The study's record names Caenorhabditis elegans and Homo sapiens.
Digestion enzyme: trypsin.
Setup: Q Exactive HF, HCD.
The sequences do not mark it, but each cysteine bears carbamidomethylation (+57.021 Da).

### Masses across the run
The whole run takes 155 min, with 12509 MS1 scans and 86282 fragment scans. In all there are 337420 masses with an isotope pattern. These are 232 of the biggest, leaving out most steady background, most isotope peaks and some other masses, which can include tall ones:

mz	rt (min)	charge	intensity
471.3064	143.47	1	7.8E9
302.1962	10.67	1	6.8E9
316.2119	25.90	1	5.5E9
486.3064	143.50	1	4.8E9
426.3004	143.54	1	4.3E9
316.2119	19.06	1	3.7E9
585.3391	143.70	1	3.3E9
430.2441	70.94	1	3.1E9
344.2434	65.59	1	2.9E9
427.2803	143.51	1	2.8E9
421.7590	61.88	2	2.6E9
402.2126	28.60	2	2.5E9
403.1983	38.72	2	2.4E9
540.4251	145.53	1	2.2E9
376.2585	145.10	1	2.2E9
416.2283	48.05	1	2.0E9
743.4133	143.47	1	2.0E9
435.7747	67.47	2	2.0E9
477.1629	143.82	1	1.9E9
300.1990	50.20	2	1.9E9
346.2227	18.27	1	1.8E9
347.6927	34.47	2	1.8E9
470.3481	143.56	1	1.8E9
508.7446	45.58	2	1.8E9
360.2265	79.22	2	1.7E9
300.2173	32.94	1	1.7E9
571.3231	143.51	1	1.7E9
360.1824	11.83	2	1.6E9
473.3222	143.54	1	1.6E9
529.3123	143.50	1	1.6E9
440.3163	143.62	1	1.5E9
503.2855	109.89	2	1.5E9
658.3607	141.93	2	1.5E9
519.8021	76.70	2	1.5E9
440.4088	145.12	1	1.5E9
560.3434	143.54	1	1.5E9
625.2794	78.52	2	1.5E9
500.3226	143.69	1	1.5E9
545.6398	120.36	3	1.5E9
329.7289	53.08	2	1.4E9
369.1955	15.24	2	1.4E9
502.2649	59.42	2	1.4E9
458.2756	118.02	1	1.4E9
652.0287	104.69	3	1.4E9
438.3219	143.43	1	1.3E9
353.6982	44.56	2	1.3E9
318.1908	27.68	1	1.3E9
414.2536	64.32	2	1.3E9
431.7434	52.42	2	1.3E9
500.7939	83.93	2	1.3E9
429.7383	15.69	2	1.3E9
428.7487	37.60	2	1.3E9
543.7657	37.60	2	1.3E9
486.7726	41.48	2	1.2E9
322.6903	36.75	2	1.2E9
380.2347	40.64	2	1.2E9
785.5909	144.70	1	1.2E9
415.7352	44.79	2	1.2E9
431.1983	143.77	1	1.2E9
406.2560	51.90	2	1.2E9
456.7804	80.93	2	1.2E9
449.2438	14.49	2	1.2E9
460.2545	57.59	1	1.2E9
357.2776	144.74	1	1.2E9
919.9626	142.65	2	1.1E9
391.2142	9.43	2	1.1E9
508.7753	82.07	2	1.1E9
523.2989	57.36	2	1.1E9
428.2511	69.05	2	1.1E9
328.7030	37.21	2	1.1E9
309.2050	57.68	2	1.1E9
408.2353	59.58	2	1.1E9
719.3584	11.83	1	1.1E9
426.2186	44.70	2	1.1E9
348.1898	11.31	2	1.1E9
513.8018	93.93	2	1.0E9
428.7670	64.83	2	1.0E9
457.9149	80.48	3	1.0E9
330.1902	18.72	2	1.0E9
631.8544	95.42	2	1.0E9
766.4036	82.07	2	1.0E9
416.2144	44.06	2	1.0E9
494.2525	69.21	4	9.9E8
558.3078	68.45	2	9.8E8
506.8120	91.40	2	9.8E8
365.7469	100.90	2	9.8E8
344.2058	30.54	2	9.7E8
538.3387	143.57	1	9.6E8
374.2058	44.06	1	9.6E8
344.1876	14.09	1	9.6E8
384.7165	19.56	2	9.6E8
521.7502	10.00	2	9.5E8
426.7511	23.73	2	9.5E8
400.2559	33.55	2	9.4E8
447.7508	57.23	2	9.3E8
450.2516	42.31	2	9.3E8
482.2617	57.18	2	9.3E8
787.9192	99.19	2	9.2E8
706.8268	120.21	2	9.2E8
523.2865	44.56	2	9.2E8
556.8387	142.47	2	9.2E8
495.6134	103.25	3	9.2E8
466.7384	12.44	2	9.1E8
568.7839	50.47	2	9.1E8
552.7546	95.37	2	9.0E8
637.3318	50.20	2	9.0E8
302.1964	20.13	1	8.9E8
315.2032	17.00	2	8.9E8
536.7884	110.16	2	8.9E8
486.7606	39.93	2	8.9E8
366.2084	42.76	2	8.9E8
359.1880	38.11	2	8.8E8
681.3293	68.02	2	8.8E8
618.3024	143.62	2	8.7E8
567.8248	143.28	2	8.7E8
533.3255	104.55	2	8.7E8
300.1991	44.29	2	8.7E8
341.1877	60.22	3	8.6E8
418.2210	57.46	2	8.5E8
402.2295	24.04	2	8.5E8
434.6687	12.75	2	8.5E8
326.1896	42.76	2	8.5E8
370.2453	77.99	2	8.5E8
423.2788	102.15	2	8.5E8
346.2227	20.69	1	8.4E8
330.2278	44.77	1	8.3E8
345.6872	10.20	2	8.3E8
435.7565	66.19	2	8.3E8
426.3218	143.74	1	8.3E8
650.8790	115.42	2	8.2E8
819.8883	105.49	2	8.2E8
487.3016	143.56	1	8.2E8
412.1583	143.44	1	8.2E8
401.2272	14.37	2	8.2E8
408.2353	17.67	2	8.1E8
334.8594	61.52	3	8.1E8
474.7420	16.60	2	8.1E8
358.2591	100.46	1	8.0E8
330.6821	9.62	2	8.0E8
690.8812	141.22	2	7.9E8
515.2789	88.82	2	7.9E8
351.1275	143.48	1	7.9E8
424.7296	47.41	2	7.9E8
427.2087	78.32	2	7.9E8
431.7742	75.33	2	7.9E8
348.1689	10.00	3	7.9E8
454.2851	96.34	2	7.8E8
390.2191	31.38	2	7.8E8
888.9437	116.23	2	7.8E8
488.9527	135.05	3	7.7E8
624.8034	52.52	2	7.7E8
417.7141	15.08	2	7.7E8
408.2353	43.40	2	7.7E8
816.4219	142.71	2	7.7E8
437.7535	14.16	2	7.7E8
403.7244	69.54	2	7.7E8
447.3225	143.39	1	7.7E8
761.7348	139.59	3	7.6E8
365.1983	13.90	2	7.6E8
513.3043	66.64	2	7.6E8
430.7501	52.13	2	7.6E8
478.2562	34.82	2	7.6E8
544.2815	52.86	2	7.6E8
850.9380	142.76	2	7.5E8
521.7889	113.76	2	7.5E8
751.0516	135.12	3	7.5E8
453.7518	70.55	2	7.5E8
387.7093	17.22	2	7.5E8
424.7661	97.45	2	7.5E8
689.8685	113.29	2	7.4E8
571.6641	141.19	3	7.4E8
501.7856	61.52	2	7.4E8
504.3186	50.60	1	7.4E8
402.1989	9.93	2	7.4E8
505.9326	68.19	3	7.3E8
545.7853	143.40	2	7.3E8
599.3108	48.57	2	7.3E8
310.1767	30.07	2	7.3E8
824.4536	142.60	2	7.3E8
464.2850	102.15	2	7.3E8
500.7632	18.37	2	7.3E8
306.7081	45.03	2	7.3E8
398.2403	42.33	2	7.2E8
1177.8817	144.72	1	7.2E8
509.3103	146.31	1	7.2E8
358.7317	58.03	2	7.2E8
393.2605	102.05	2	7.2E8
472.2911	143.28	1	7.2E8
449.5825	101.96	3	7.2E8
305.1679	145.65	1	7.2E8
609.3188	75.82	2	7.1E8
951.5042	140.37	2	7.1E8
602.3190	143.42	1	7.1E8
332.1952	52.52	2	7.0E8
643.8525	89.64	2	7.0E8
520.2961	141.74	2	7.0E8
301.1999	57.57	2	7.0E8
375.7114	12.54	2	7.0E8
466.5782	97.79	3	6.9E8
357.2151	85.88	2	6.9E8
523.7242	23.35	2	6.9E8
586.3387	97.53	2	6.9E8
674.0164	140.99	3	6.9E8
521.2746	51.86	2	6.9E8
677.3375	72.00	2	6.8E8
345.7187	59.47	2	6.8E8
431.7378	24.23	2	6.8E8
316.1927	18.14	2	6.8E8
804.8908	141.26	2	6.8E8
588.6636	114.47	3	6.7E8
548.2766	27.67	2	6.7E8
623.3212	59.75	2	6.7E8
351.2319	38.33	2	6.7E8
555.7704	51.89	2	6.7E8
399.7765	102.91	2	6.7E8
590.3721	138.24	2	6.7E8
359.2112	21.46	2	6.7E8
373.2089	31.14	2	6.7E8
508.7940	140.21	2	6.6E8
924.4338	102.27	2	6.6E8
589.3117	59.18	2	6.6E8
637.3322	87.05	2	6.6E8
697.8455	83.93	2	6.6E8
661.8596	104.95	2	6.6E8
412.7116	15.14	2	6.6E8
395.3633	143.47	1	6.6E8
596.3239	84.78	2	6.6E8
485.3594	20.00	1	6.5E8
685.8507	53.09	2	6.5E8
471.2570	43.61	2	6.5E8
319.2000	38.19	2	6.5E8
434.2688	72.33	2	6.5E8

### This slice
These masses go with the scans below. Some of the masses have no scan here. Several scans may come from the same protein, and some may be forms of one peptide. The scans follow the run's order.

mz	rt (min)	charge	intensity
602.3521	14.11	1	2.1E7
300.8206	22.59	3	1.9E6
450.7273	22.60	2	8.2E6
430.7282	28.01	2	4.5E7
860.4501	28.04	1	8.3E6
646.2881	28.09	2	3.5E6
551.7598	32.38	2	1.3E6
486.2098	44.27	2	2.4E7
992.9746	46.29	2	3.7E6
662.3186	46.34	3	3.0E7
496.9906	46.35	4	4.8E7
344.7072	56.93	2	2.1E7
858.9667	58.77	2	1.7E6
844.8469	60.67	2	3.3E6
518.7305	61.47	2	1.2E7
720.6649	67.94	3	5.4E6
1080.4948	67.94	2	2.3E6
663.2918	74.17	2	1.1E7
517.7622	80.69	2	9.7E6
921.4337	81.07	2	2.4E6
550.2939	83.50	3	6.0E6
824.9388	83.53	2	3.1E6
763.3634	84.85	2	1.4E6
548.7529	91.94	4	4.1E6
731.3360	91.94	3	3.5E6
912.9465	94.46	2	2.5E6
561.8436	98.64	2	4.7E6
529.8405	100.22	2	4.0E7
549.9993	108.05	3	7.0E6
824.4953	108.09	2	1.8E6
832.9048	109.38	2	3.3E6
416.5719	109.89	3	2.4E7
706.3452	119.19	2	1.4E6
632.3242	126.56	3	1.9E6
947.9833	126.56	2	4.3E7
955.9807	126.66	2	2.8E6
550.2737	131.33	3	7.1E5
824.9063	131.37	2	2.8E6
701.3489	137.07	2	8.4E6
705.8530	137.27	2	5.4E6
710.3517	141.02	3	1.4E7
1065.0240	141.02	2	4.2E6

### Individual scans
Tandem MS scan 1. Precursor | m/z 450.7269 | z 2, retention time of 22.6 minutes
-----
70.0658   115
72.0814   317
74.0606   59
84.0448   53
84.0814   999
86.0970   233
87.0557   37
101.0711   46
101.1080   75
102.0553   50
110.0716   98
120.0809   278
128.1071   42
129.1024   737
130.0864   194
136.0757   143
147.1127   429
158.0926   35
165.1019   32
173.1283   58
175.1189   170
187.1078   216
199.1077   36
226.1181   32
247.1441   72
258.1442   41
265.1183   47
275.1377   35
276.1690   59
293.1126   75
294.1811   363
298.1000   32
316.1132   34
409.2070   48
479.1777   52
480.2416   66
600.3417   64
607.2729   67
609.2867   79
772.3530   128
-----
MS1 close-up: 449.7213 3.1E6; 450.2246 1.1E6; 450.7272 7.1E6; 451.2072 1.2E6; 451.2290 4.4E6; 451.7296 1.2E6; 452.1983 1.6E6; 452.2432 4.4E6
Sequences that fit:
1. KYEADFK (0.99)
Protein: Isocitrate dehydrogenase [NADP] (idh-2, O17643)
Annotated peaks:
  84.0448 immonium E-H2O
  84.0814 immonium K-NH3
  101.1080 a1
  102.0553 immonium E
  120.0809 immonium F
  129.1024 y1-H2O
  130.0864 y1-NH3
  136.0757 immonium Y
  147.1127 y1
  275.1377 b2-NH3
  276.1690 y2-H2O
  294.1811 y2
  316.1132 internal EAD
  409.2070 y3
  479.1777 internal YEAD
  480.2416 y4
  607.2729 b5
  609.2867 y5
  772.3530 y6

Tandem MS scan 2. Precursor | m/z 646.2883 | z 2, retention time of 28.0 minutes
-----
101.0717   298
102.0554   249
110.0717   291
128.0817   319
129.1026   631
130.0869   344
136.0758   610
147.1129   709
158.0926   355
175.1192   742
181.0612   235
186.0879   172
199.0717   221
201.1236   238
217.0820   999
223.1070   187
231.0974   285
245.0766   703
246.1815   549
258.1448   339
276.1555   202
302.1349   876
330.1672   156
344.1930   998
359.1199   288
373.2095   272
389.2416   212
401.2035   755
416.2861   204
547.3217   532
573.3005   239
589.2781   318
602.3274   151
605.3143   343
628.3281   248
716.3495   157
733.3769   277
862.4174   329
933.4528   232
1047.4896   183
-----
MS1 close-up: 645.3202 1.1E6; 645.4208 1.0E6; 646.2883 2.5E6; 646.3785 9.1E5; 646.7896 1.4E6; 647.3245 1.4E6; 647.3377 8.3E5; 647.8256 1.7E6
Sequences that fit:
1. DENAEQSEIEK (0.99)
Protein: Nematode polyprotein allergen related, post-translationnally cleaved, the diverse 14.5 kDa cleavage products bind lipids and retinol (164.6 kD) (Npa-1) (npa-1, G5EF32)
Annotated peaks:
  101.0717 immonium Q
  102.0554 immonium E
  129.1026 y1-H2O
  130.0869 y1-NH3
  147.1129 y1
  217.0820 a2
  245.0766 b2
  258.1448 y2-H2O
  276.1555 y2
  330.1672 internal SEI
  359.1199 b3
  389.2416 y3
  605.3143 y5
  716.3495 y6-NH3
  733.3769 y6
  862.4174 y7
  933.4528 y8
  1047.4896 y9

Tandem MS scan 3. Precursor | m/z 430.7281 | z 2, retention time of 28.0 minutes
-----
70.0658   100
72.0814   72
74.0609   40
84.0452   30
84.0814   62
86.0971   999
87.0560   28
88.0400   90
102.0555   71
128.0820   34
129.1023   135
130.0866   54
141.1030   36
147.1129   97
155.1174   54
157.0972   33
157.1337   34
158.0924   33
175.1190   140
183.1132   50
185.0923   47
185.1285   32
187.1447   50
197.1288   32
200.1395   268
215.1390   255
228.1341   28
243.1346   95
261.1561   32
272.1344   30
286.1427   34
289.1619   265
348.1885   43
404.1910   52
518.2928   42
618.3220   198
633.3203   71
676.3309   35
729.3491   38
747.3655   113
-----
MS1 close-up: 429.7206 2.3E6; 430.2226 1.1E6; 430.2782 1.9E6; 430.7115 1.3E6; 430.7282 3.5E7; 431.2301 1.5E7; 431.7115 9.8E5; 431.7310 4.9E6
Sequences that fit:
1. IETLDNR (0.85)
Protein: Aminomethyltransferase (gcst-1, Q22968)
Annotated peaks:
  74.0609 immonium T
  84.0452 immonium E-H2O
  86.0971 immonium L/I
  87.0560 immonium N
  88.0400 immonium D
  102.0555 immonium E
  158.0924 y1-NH3
  175.1190 y1
  215.1390 a2
  243.1346 b2
  272.1344 y2-NH3
  289.1619 y2
  404.1910 y3
  618.3220 y5
  729.3491 y6-H2O
  747.3655 y6

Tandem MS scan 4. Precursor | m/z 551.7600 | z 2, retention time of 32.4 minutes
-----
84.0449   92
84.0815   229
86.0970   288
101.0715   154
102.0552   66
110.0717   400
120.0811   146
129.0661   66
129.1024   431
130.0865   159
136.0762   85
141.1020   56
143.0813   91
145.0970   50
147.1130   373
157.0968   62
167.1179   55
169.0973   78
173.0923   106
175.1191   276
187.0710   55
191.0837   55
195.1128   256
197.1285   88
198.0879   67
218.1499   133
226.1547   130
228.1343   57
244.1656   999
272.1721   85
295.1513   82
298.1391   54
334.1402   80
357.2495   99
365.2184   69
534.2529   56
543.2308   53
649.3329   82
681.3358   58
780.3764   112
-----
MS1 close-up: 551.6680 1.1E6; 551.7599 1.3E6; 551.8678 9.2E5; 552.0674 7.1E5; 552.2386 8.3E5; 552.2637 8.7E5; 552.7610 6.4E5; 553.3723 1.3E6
Sequences that fit:
1. GAGHMVPYDR (0.60)
Protein: Serine carboxypeptidase ctsa-3.1 (ctsa-3.1, P52716), if the peptide is right
Annotated peaks:
  101.0715 a2
  110.0717 immonium H
  129.0661 b2
  136.0762 immonium Y
  175.1191 y1
  649.3329 y5
  780.3764 y6

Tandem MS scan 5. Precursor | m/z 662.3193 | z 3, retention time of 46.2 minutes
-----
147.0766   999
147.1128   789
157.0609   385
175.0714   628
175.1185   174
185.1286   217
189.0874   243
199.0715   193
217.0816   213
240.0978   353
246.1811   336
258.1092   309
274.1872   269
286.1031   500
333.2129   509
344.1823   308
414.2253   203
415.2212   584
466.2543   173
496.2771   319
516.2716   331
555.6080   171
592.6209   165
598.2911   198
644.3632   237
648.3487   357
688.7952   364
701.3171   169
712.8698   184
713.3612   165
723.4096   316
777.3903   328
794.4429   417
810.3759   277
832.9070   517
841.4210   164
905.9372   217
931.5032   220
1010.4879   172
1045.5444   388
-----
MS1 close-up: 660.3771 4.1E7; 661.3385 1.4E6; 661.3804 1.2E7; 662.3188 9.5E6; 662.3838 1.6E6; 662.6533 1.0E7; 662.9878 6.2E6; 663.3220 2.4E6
Sequences that fit:
1. SSEQEEHINHANLYSVK (0.99)
Protein: Apyrase apy-1 (apy-1, Q19202)
Annotated peaks:
  147.0766 a2
  147.1128 y1
  157.0609 b2-H2O
  175.0714 b2
  189.0874 internal SE-CO
  199.0715 internal SE-H2O
  217.0816 internal SE
  240.0978 internal EQ-H2O
  246.1811 y2
  258.1092 internal EQ
  286.1031 b3-H2O
  333.2129 y3
  466.2543 y8++
  496.2771 y4
  648.3487 y11++
  688.7952 b12++
  712.8698 y12++
  723.4096 y6
  777.3903 y13++
  794.4429 y7
  832.9070 y14-NH3++
  841.4210 y14++
  905.9372 y15++
  931.5032 y8
  1045.5444 y9

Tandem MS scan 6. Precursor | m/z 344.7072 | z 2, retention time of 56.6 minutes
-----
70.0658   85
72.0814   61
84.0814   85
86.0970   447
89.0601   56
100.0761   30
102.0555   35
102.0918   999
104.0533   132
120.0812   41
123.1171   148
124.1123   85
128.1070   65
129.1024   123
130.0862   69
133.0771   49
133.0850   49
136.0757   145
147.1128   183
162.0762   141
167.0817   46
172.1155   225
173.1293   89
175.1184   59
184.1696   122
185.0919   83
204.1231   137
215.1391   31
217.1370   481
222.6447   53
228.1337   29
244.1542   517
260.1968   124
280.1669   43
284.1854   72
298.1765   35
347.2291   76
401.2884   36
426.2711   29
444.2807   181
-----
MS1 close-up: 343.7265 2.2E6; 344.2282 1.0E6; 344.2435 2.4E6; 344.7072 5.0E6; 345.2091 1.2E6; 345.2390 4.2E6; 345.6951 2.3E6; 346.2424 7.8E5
Sequences that fit: no confident match

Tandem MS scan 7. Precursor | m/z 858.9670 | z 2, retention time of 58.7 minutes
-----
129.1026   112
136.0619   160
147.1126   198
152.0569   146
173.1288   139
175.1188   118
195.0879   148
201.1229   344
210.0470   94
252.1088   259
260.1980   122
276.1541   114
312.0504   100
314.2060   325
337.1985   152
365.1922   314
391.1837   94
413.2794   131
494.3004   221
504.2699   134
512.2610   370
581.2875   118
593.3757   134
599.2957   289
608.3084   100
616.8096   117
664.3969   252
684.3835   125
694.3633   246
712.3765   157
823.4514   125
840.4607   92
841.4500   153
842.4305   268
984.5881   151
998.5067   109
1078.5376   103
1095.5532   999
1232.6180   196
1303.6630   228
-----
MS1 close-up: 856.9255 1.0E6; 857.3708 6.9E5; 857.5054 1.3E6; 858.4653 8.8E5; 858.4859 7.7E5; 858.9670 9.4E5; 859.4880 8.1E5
Sequences that fit:
1. SILVAHPSGNIHEVSR at M+1 (0.90)
Protein: ER membrane protein complex subunit 1 (emc-1, H2L0C0)
Annotated peaks:
  173.1288 a2
  175.1188 y1
  201.1229 b2
  314.2060 b3
  365.1922 internal NIH
  413.2794 b4
  608.3084 y11-NH3++
  616.8096 y11++
  998.5067 y9
  1078.5376 y10-NH3
  1095.5532 y10
  1232.6180 y11
  1303.6630 y12

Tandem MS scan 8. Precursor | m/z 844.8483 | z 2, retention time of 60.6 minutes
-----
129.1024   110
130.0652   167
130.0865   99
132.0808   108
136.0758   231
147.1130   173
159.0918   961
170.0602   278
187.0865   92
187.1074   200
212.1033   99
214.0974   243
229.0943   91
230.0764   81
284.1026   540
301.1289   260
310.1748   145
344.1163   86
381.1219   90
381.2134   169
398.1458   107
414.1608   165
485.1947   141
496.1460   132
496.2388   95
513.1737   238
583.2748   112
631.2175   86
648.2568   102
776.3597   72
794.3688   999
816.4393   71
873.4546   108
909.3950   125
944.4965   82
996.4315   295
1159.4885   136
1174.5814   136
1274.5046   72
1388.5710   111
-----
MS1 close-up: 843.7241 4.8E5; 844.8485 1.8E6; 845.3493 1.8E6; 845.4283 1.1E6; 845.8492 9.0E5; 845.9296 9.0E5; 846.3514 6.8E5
Sequences that fit:
1. WNNDYSDPNSDAYK (0.99)
Protein: VWFA domain-containing protein (CELE_H43E16.1, Q9N5K0)
Annotated peaks:
  129.1024 y1-H2O
  130.0865 y1-NH3
  136.0758 immonium Y
  147.1130 y1
  159.0918 immonium W
  212.1033 internal PN
  229.0943 internal NN
  230.0764 internal ND
  284.1026 b2-NH3
  301.1289 b2
  310.1748 y2
  381.2134 y3
  398.1458 b3-NH3
  414.1608 internal SDPN
  496.2388 y4
  513.1737 b4-NH3
  583.2748 y5
  776.3597 y7-H2O
  794.3688 y7
  909.3950 y8
  996.4315 y9
  1159.4885 y10
  1274.5046 y11
  1388.5710 y12

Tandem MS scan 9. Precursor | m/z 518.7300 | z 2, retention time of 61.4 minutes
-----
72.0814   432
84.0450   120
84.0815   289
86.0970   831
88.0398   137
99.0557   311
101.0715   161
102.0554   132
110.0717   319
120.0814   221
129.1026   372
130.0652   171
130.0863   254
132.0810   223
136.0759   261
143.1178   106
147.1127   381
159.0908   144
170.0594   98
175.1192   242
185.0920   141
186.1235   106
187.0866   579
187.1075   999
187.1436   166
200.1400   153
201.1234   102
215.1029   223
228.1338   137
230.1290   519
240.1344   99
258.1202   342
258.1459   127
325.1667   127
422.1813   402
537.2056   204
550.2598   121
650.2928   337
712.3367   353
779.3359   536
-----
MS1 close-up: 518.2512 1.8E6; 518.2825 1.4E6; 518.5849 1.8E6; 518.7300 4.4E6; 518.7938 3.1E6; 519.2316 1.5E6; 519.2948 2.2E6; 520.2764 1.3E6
Sequences that fit:
1. AWELDSCR (0.99)
Protein: Coatomer subunit alpha (copa-1, Q9N4H7)
Annotated peaks:
  84.0450 immonium E-H2O
  86.0970 immonium L/I
  88.0398 immonium D
  102.0554 immonium E
  159.0908 immonium W
  175.1192 y1
  230.1290 a2
  258.1202 b2
  422.1813 y3
  537.2056 y4
  650.2928 y5
  779.3359 y6

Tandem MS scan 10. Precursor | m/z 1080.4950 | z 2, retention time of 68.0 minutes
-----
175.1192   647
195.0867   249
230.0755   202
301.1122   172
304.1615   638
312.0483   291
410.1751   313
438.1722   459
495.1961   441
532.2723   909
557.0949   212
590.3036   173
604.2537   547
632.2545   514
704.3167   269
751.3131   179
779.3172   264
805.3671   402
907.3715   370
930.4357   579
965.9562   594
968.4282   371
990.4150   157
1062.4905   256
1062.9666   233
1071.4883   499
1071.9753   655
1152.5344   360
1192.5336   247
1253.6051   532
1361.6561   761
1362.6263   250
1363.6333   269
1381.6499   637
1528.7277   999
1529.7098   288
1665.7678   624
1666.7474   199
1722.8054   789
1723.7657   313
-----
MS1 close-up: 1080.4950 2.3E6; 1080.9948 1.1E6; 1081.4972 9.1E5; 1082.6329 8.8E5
Sequences that fit:
1. NDAHGHFQTALYTGDVEER (0.99)
Protein: Coatomer subunit alpha (copa-1, Q9N4H7)
Annotated peaks:
  175.1192 y1
  195.0867 internal HG
  230.0755 b2
  301.1122 b3
  304.1615 y2
  410.1751 a4
  438.1722 b4
  495.1961 b5
  532.2723 y4
  604.2537 a6
  632.2545 b6
  704.3167 y6
  779.3172 b7
  805.3671 y7
  907.3715 b8
  930.4357 y16++
  965.9562 y17++
  968.4282 y8
  990.4150 b9-H2O
  1071.4883 precursor-H2O++
  1071.9753 precursor-NH3++
  1152.5344 y10
  1192.5336 b11
  1253.6051 y11
  1363.6333 y12-H2O
  1381.6499 y12
  1528.7277 y13
  1665.7678 y14
  1722.8054 y15

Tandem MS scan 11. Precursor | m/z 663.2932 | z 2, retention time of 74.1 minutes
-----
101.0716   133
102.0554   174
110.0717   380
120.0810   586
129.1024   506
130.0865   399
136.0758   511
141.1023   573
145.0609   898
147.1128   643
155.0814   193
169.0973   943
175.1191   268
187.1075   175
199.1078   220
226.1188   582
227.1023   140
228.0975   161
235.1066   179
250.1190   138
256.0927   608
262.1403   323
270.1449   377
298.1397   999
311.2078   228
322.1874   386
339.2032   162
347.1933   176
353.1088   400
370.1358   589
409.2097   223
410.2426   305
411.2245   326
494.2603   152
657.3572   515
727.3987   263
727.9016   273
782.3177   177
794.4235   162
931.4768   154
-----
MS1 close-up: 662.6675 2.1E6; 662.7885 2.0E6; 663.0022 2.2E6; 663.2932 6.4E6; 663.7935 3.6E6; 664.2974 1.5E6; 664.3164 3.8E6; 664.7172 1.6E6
Sequences that fit: no peptide assigned

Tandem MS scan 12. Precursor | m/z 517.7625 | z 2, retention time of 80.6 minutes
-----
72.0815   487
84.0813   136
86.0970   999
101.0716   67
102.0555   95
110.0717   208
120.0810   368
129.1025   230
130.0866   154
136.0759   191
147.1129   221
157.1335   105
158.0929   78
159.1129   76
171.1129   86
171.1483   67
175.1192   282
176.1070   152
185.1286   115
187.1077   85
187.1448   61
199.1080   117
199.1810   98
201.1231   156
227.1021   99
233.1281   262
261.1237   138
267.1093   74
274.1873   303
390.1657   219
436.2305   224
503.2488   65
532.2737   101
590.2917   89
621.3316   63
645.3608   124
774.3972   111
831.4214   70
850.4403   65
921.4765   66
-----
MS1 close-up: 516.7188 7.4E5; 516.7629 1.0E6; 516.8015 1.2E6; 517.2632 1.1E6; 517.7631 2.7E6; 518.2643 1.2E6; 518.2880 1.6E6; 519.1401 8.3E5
Sequences that fit:
1. YPEIEEVR (0.70)
Annotated peaks:
  72.0815 immonium V
  86.0970 immonium L/I
  102.0555 immonium E
  136.0759 immonium Y
  158.0929 y1-NH3
  175.1192 y1
  199.1080 internal PE-CO
  227.1021 internal PE
  233.1281 a2
  261.1237 b2
  274.1873 y2
  390.1657 b3
  436.2305 y7++
  503.2488 b4
  532.2737 y4
  645.3608 y5
  774.3972 y6

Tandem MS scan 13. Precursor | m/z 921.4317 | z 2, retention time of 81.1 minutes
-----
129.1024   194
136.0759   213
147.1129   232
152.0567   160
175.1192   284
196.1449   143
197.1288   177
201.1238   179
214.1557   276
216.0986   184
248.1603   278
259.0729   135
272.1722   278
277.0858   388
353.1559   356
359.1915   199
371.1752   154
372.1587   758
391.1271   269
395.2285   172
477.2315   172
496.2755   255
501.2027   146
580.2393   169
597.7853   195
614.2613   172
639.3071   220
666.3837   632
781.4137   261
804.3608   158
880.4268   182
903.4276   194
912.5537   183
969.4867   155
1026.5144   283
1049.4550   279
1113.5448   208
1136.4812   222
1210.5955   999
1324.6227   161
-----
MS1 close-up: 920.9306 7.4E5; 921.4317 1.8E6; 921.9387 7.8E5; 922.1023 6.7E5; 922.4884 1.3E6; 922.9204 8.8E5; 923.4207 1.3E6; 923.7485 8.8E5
Sequences that fit:
1. QIM[Oxidation]ENPSGSTN[Deamidated]GLTFTK (0.99)
Protein: ER membrane protein complex subunit 1 (emc-1, H2L0C0)
Annotated peaks:
  129.1024 y1-H2O
  147.1129 y1
  214.1557 a2
  248.1603 y2
  259.0729 internal M[Oxidation]E-H2O
  277.0858 internal M[Oxidation]E
  371.1752 b3-H2O
  372.1587 b3-NH3
  391.1271 internal M[Oxidation]EN
  395.2285 y3
  496.2755 y4
  501.2027 b4-NH3
  614.2613 b5-H2O
  666.3837 y6
  781.4137 y7
  969.4867 y9
  1026.5144 y10
  1113.5448 y11
  1210.5955 y12
  1324.6227 y13

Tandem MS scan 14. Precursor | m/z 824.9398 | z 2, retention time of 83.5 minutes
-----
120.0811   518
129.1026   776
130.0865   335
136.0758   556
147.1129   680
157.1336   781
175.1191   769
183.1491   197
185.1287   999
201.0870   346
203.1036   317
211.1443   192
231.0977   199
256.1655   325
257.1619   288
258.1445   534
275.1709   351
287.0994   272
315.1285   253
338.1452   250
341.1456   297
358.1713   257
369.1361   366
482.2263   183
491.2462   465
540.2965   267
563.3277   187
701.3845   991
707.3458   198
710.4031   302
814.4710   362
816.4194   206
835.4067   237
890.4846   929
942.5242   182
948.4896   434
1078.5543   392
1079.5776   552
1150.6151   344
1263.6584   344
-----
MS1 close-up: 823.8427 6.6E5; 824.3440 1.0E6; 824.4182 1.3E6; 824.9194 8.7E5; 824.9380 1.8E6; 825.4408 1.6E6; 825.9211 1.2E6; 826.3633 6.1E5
Sequences that fit:
1. NN[Deamidated]GVLAHQLPISEQK (0.95)
Protein: ER membrane protein complex subunit 1 (emc-1, H2L0C0)
Annotated peaks:
  129.1026 y1-H2O
  130.0865 y1-NH3
  147.1129 y1
  157.1336 internal LA-CO
  183.1491 internal LP-CO
  185.1287 internal LA
  211.1443 internal LP
  257.1619 y2-H2O
  258.1445 y2-NH3
  275.1709 y2
  287.0994 b3
  369.1361 b4-NH3
  482.2263 b5-NH3
  491.2462 y4
  540.2965 y9++
  701.3845 y6
  707.3458 b7
  710.4031 y13++
  814.4710 y7
  816.4194 precursor-NH3++
  835.4067 b8
  942.5242 y8
  948.4896 b9
  1079.5776 y9
  1150.6151 y10

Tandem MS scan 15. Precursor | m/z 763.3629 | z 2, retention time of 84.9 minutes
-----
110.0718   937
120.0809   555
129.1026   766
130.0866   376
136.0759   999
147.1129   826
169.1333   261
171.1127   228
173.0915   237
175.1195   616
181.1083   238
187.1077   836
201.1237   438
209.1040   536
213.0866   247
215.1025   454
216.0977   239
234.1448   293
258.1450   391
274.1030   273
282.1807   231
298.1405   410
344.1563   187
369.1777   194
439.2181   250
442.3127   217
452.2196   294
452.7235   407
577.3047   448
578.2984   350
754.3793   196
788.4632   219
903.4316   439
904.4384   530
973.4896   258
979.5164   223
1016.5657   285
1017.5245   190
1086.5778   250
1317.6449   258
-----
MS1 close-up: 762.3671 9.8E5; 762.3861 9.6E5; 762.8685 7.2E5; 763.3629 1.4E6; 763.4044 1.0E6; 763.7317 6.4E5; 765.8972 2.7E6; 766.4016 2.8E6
Sequences that fit:
1. DVTAAM[Oxidation]EDLTLDSK at M+1 (0.60)
2. TVGVFCCGPNSLSK (0.05)
The fragments do not clearly separate these candidates.
Protein: CABIT domain-containing protein (C35E7.6, O61770), if the peptide is right
Annotated peaks for the first candidate:
  129.1026 y1-H2O
  130.0866 y1-NH3
  147.1129 y1
  187.1077 a2
  215.1025 b2
  234.1448 y2
  298.1405 b3-H2O
  369.1777 b4-H2O
  452.2196 y8-NH3++
  452.7235 y8-NH3++ 13C
  903.4316 y8-NH3
  904.4384 y8-NH3 13C

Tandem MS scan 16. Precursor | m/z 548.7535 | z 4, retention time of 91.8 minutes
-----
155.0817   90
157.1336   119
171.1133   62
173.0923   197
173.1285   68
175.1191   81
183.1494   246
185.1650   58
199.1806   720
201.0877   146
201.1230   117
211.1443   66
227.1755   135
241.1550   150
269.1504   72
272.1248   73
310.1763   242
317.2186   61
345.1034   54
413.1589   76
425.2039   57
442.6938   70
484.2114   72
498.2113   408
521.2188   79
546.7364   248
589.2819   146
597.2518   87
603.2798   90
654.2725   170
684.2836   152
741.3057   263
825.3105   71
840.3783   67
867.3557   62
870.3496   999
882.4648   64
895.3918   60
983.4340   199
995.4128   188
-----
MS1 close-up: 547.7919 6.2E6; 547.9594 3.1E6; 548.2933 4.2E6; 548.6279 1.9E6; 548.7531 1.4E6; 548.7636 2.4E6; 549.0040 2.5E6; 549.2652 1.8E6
Sequences that fit:
1. GICFHHDQPIFVSGGDDYK (0.99)
Protein: Coatomer subunit alpha (copa-1, Q9N4H7)
Annotated peaks:
  171.1133 b2
  310.1763 y2
  345.1034 internal GGDD
  425.2039 y3
  498.2113 b8++
  546.7364 b9++
  597.2518 y5
  603.2798 b10++
  654.2725 y6
  741.3057 y7
  840.3783 y8
  867.3557 b7
  995.4128 b8

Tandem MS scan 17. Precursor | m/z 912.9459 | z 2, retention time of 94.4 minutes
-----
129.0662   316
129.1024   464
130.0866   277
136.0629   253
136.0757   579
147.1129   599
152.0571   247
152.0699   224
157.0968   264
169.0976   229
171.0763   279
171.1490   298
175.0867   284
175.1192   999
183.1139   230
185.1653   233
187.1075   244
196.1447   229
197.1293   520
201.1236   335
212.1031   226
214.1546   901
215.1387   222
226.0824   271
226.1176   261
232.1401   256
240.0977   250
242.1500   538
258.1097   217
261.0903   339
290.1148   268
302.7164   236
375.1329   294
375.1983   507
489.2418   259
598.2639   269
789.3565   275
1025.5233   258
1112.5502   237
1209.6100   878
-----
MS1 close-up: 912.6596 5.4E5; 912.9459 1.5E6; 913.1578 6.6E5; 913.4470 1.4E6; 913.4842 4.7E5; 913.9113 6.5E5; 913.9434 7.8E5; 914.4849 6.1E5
Sequences that fit:
1. QIMENPSGSTNGLTFTK (0.90)
Protein: ER membrane protein complex subunit 1 (emc-1, H2L0C0)
Annotated peaks:
  129.1024 y1-H2O
  130.0866 y1-NH3
  147.1129 y1
  214.1546 a2
  242.1500 b2
  375.1329 internal MEN
  598.2639 b5-H2O
  1025.5233 y10
  1112.5502 y11
  1209.6100 y12

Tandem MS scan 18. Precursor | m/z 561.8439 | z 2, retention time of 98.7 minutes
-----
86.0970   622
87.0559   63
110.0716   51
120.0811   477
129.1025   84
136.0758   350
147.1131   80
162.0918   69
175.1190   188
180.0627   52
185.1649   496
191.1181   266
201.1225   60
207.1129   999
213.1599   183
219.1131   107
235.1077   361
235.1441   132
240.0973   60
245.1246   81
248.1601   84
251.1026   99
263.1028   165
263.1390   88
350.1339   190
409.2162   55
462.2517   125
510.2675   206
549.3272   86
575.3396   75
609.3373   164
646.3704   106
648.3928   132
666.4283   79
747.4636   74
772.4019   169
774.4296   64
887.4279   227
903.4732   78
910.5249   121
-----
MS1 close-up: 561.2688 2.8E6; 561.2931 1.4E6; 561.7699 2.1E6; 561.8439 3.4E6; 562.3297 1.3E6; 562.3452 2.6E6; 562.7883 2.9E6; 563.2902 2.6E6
Sequences that fit:
1. VIYVVTSITK (0.99)
Protein: ER membrane protein complex subunit 1 (emc-1, H2L0C0)
Annotated peaks:
  86.0970 immonium L/I
  129.1025 y1-H2O
  136.0758 immonium Y
  147.1131 y1
  185.1649 a2
  213.1599 b2
  248.1601 y2
  549.3272 y5
  648.3928 y6
  747.4636 y7
  910.5249 y8
Likely also present: SFDYVTFSR/2 at m/z 561.27, with y1 175.1190, b2 235.1077, b3 350.1339, y4 510.2675, y5 609.3373, y6 772.4019, y7 887.4279

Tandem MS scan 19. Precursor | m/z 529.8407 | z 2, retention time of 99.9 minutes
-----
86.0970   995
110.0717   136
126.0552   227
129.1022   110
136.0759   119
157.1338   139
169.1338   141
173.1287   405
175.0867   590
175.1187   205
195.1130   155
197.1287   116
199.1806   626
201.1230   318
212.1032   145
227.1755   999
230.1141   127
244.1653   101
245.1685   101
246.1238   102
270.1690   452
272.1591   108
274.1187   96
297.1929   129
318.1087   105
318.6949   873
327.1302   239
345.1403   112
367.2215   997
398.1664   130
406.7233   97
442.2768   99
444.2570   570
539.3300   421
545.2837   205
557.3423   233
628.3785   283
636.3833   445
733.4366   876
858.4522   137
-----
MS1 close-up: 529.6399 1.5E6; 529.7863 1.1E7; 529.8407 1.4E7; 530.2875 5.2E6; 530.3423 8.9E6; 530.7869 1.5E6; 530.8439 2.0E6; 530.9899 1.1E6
Sequences that fit:
1. LLVPPPPVAR (0.99)
Protein: Coatomer subunit alpha (copa-1, Q9N4H7)
Annotated peaks:
  86.0970 immonium L/I
  169.1338 internal VP-CO
  175.1187 y1
  195.1130 internal PP
  197.1287 internal VP
  199.1806 a2
  227.1755 b2
  270.1690 y5++
  318.6949 y6++
  367.2215 y7++
  442.2768 y4
  539.3300 y5
  636.3833 y6
  733.4366 y7

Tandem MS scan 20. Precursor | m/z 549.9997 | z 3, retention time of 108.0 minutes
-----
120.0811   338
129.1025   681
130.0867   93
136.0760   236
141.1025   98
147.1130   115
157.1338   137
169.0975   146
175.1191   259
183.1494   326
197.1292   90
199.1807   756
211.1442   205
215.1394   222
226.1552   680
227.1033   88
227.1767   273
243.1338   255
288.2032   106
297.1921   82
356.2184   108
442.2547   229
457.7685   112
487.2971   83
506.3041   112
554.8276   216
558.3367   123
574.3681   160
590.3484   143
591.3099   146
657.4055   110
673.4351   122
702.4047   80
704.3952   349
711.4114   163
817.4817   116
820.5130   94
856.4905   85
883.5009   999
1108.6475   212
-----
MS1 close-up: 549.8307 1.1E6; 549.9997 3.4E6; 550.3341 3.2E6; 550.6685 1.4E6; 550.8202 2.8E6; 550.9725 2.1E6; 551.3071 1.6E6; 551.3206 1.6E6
Sequences that fit:
1. LLELAPKPEVAAQIR (0.99)
Protein: Coatomer subunit alpha (copa-1, Q9N4H7)
Annotated peaks:
  141.1025 internal AP-CO
  169.0975 internal AP
  175.1191 y1
  199.1807 a2
  215.1394 internal LE-CO
  226.1552 internal PK
  227.1033 internal PE
  227.1767 b2
  243.1338 internal LE
  288.2032 y2
  297.1921 internal APK
  356.2184 b3
  442.2547 y8++
  487.2971 y4
  506.3041 y9++
  554.8276 y10++
  558.3367 y5
  590.3484 y11++
  657.4055 y6
  702.4047 y13-H2O++
  711.4114 y13++
  883.5009 y8
  1108.6475 y10

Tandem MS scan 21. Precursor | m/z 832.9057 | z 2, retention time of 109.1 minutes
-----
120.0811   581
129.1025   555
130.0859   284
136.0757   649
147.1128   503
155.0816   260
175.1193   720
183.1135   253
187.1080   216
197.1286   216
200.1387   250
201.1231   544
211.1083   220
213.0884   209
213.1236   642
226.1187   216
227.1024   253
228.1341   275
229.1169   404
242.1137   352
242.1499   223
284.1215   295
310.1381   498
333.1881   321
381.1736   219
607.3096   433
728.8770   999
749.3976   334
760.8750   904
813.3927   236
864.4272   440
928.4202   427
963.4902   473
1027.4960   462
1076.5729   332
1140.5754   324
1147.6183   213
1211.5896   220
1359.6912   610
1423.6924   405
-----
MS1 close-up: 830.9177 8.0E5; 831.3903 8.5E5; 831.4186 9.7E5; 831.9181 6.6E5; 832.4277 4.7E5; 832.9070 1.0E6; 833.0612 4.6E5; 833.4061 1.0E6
Sequences that fit:
1. SGPPDALVDM[Oxidation]YGISAR (0.99)
Protein: transketolase (tkt-1, O17759)
Annotated peaks:
  136.0757 immonium Y
  175.1193 y1
  242.1137 b3
  310.1381 internal PPD
  333.1881 y3
  728.8770 y14-CH4SO++
  749.3976 y7-CH4SO
  760.8750 y14++
  813.3927 y7
  864.4272 y8-CH4SO
  928.4202 y8
  963.4902 y9-CH4SO
  1027.4960 y9
  1076.5729 y10-CH4SO
  1140.5754 y10
  1147.6183 y11-CH4SO
  1359.6912 y13-CH4SO
  1423.6924 y13

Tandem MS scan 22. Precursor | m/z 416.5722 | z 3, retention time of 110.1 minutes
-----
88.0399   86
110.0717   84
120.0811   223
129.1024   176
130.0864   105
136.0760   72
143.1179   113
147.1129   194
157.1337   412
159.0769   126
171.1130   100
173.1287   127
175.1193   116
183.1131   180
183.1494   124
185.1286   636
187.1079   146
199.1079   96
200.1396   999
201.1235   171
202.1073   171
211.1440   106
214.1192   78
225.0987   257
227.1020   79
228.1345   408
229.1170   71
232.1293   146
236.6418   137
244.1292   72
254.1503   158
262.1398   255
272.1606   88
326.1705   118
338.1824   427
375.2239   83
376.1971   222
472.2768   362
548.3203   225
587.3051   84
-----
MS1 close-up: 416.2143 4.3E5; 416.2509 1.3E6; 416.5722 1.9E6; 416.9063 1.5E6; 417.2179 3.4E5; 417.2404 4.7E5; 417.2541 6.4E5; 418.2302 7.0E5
Sequences that fit:
1. SHLPLIDPLDK (0.99)
Protein: Aminomethyltransferase (gcst-1, Q22968)
Annotated peaks:
  88.0399 immonium D
  110.0717 immonium H
  129.1024 y1-H2O
  130.0864 y1-NH3
  147.1129 y1
  225.0987 b2
  236.6418 y4++
  244.1292 y2-H2O
  262.1398 y2
  326.1705 internal IDP
  338.1824 b3
  375.2239 y3
  472.2768 y4
  548.3203 b5
  587.3051 y5

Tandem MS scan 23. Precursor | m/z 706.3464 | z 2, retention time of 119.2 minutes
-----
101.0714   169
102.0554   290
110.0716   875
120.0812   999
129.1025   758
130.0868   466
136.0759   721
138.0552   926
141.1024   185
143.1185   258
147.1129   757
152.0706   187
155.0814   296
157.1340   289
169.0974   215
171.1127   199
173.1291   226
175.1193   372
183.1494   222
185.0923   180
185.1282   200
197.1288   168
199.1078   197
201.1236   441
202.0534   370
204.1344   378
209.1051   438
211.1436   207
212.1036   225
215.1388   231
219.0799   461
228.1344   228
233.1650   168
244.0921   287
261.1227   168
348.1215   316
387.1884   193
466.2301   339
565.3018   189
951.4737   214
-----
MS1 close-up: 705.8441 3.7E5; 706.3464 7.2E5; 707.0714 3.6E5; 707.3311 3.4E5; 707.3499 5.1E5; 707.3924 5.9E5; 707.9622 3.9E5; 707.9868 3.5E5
Sequences that fit:
1. AM[Oxidation]ELSDLAVFN[Deamidated]GK (0.98)
Protein: Apyrase apy-1 (apy-1, Q19202)
Annotated peaks:
  102.0554 immonium E
  120.0812 immonium F
  129.1025 y1-H2O
  130.0868 y1-NH3
  147.1129 y1
  155.0814 b2-CH4SO
  204.1344 y2
  219.0799 b2
  348.1215 b3
  387.1884 internal SDLA
  466.2301 y4
  565.3018 y5
  951.4737 y9

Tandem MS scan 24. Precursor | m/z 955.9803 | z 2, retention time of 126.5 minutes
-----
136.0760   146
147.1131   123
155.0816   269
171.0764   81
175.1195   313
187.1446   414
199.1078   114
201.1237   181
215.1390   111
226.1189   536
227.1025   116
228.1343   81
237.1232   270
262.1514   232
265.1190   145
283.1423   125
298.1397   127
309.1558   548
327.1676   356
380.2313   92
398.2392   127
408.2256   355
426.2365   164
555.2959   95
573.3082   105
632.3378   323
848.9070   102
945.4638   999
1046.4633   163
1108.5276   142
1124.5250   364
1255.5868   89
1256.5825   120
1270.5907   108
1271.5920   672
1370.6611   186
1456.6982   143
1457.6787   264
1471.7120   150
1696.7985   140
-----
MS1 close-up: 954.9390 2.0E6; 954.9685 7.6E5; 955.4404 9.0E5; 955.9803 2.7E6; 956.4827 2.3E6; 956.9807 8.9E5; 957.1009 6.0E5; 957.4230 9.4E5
Sequences that fit: unknown

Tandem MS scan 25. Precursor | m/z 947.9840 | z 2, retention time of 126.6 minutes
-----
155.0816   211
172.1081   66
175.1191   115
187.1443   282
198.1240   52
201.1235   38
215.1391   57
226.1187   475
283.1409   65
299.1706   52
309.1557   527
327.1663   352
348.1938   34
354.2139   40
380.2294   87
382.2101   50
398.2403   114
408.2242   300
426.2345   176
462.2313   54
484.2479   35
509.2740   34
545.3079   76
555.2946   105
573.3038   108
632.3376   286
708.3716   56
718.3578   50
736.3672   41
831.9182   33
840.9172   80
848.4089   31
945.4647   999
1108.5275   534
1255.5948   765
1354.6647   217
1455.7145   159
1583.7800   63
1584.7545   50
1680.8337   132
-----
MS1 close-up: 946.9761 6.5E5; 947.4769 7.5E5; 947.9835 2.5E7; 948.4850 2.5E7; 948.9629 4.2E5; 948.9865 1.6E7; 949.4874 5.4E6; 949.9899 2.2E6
Sequences that fit:
1. TIPGATVFYPTDAVSAER (0.99)
Protein: transketolase (tkt-1, O17759)
Annotated peaks:
  155.0816 internal PG
  175.1191 y1
  187.1443 a2
  201.1235 internal TV
  215.1391 b2
  226.1187 internal PGA
  327.1663 internal PGAT
  348.1938 internal TVF
  426.2345 internal PGATV
  462.2313 y4
  573.3038 internal PGATVF
  632.3376 y6
  831.9182 y16-H2O++
  840.9172 y16++
  848.4089 y8
  945.4647 y9
  1108.5275 y10
  1255.5948 y11
  1354.6647 y12
  1455.7145 y13
  1583.7800 y15
  1680.8337 y16

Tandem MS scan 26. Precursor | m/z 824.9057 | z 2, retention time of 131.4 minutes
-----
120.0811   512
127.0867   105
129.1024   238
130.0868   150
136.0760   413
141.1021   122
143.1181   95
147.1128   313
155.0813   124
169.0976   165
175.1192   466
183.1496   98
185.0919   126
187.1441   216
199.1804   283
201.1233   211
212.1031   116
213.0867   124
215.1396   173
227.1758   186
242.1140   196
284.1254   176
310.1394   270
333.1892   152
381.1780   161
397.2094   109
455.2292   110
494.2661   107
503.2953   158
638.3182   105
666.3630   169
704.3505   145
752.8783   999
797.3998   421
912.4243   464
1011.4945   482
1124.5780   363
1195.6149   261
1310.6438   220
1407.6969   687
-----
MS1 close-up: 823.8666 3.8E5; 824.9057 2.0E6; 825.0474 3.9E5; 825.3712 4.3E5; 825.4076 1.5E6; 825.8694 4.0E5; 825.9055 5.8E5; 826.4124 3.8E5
Relative to scan 21, this peptide measures about 16.00 Da lighter. Recurring here: that scan's b3, y1 and y3. Moved by the same mass: scan 21's y7 to 797.3998, y8 to 912.4243, y9 to 1011.4945, y10 to 1124.5780, y13 to 1407.6969.
Sequences that fit:
1. SGPPDALVDMYGISAR (0.99)
Protein: transketolase (tkt-1, O17759)
Annotated peaks:
  127.0867 internal GP-CO
  136.0760 immonium Y
  155.0813 internal GP
  175.1192 y1
  185.0919 internal PD-CO
  201.1233 internal IS
  213.0867 internal PD
  242.1140 b3
  284.1254 internal PDA
  310.1394 internal PPD
  333.1892 y3
  381.1780 internal PPDA
  397.2094 internal PDAL
  503.2953 y5
  638.3182 b7
  666.3630 y6
  704.3505 y13++
  752.8783 y14++
  797.3998 y7
  912.4243 y8
  1011.4945 y9
  1124.5780 y10
  1195.6149 y11
  1310.6438 y12
  1407.6969 y13

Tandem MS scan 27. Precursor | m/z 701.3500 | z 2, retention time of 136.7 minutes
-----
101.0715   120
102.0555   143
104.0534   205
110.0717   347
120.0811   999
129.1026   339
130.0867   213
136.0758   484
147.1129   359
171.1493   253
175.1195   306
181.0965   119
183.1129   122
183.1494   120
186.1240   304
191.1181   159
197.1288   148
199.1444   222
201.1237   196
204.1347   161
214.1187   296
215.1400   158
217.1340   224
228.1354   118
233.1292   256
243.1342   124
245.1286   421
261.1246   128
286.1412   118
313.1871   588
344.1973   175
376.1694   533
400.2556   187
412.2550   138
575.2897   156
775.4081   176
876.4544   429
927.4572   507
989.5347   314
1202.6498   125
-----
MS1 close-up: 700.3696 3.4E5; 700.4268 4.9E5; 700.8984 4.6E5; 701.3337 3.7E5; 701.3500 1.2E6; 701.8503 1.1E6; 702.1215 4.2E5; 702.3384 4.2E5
Sequences that fit:
1. MPFVPTNYFTGK (0.90)
Protein: Aminomethyltransferase (gcst-1, Q22968)
Annotated peaks:
  104.0534 immonium M
  120.0811 immonium F
  129.1026 y1-H2O
  130.0867 y1-NH3
  136.0758 immonium Y
  147.1129 y1
  186.1240 y2-H2O
  204.1347 y2
  344.1973 internal PFV
  376.1694 b3
  927.4572 y8

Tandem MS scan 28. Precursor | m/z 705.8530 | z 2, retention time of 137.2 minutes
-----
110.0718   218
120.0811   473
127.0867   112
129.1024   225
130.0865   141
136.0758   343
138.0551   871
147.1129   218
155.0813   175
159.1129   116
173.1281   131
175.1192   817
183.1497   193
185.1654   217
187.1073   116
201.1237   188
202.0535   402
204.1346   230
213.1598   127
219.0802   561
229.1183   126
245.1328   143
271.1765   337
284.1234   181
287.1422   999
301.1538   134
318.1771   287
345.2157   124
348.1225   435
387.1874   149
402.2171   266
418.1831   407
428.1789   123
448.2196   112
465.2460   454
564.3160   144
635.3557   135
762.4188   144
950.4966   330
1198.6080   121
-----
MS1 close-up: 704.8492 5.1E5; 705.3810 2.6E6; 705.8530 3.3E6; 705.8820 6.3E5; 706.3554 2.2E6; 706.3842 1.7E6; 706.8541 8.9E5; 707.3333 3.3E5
Compared with scan 23, the neutral mass is about 0.99 Da lighter. The peaks in common include that scan's b2, b3, y1 and y2. Moved by the same mass: scan 23's y4 to 465.2460, y5 to 564.3160, y9 to 950.4966.
Sequences that fit:
1. AM[Oxidation]ELSDLAVFNGK (0.99)
Protein: Apyrase apy-1 (apy-1, Q19202)
Annotated peaks:
  120.0811 immonium F
  129.1024 y1-H2O
  130.0865 y1-NH3
  147.1129 y1
  155.0813 b2-CH4SO
  187.1073 y2-NH3
  204.1346 y2
  219.0802 b2
  284.1234 b3-CH4SO
  301.1538 y3-NH3
  318.1771 y3
  348.1225 b3
  387.1874 internal SDLA
  448.2196 y4-NH3
  465.2460 y4
  564.3160 y5
  635.3557 y6
  950.4966 y9

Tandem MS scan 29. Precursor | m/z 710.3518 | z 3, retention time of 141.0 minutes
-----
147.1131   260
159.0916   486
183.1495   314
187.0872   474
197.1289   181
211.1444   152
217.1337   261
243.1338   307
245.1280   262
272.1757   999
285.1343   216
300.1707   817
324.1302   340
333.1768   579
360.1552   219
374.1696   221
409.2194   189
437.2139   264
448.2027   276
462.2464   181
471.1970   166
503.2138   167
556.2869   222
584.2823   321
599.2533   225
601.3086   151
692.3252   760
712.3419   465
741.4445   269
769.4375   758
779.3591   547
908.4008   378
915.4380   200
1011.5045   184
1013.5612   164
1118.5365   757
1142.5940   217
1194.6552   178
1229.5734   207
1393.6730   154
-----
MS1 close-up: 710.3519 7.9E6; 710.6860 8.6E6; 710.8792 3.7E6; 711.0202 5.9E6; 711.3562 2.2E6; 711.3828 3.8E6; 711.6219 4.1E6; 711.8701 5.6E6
Sequences that fit:
1. LWLGEHFQPLESPFDGEK (0.99)
Protein: ER membrane protein complex subunit 1 (emc-1, H2L0C0)
Annotated peaks:
  147.1131 y1
  159.0916 immonium W
  183.1495 internal PL-CO
  211.1444 internal PL
  217.1337 internal PF-CO
  243.1338 internal LE
  245.1280 internal PF
  272.1757 a2
  285.1343 internal HF
  300.1707 b2
  324.1302 internal GEH
  333.1768 y3
  360.1552 internal PFD
  437.2139 internal LGEH
  448.2027 y4
  471.1970 internal GEHF
  692.3252 y6
  779.3591 y7
  908.4008 y8
  915.4380 y16++
  1011.5045 b8
  1118.5365 y10
  1229.5734 y11-NH3
  1393.6730 y12

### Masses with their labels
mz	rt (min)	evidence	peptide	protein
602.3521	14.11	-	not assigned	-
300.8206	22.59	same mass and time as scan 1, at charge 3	KYEADFK	idh-2
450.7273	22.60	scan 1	KYEADFK	idh-2
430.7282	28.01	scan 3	IETLDNR	gcst-1
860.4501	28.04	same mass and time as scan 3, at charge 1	IETLDNR	gcst-1
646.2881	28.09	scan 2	DENAEQSEIEK	npa-1
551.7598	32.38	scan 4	GAGHMVPYDR (uncertain)	ctsa-3.1, if the peptide is right
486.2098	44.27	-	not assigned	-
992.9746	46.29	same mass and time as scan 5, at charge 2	SSEQEEHINHANLYSVK	apy-1
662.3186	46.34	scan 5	SSEQEEHINHANLYSVK	apy-1
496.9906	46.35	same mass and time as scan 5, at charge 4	SSEQEEHINHANLYSVK	apy-1
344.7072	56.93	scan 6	not assigned	-
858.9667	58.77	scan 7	SILVAHPSGNIHEVSR at M+1	emc-1
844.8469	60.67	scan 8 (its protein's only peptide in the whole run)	WNNDYSDPNSDAYK	VWFA domain-containing protein (Q9N5K0) (rests on one peptide)
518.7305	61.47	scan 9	AWELDSCR	copa-1
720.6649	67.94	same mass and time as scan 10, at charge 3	NDAHGHFQTALYTGDVEER	copa-1
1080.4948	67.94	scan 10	NDAHGHFQTALYTGDVEER	copa-1
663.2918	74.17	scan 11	not assigned	-
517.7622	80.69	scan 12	YPEIEEVR (uncertain)	-
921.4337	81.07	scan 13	QIM[Oxidation]ENPSGSTN[Deamidated]GLTFTK	emc-1
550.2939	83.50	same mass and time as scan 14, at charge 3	NN[Deamidated]GVLAHQLPISEQK	emc-1
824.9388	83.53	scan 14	NN[Deamidated]GVLAHQLPISEQK	emc-1
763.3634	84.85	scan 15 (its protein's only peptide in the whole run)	DVTAAM[Oxidation]EDLTLDSK at M+1 (uncertain)	C35E7.6, if the peptide is right (rests on one peptide)
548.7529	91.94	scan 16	GICFHHDQPIFVSGGDDYK	copa-1
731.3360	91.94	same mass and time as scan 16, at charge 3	GICFHHDQPIFVSGGDDYK	copa-1
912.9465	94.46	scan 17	QIMENPSGSTNGLTFTK	emc-1
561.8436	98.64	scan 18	VIYVVTSITK	emc-1
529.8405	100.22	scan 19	LLVPPPPVAR	copa-1
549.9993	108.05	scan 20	LLELAPKPEVAAQIR	copa-1
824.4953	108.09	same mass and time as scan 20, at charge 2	LLELAPKPEVAAQIR	copa-1
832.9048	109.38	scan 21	SGPPDALVDM[Oxidation]YGISAR	tkt-1
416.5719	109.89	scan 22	SHLPLIDPLDK	gcst-1
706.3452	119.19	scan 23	AM[Oxidation]ELSDLAVFN[Deamidated]GK	apy-1
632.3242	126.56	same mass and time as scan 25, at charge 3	TIPGATVFYPTDAVSAER	tkt-1
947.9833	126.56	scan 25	TIPGATVFYPTDAVSAER	tkt-1
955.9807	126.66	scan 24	not assigned	-
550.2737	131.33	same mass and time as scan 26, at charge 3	SGPPDALVDMYGISAR	tkt-1
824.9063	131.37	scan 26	SGPPDALVDMYGISAR	tkt-1
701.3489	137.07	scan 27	MPFVPTNYFTGK	gcst-1
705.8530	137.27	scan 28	AM[Oxidation]ELSDLAVFNGK	apy-1
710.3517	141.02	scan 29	LWLGEHFQPLESPFDGEK	emc-1
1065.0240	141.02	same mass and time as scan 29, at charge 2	LWLGEHFQPLESPFDGEK	emc-1

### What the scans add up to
- Scans 3, 22 and 27: 3 peptides of Aminomethyltransferase (gcst-1, Q22968). These scans cover residues 165-171, 330-340 and 391-402 of its 402 residues.
- Scans 5, 23 and 28: 2 peptides of Apyrase apy-1 (apy-1, Q19202). These scans cover residues 32-48 and 115-127 of its 355 residues.
- Scans 7, 13, 14, 17, 18 and 29: 5 peptides of ER membrane protein complex subunit 1 (emc-1, H2L0C0). These scans cover residues 74-90, 111-125, 441-450, 510-527 and 813-828 of its 946 residues.
- Scans 9, 10, 16, 19 and 20: 5 peptides of Coatomer subunit alpha (copa-1, Q9N4H7). These scans cover residues 58-76, 241-248, 731-749, 798-807 and 1137-1151 of its 1232 residues.
- Scans 21, 25 and 26: 2 peptides of transketolase (tkt-1, O17759). These scans cover residues 437-454 and 593-608 of its 618 residues.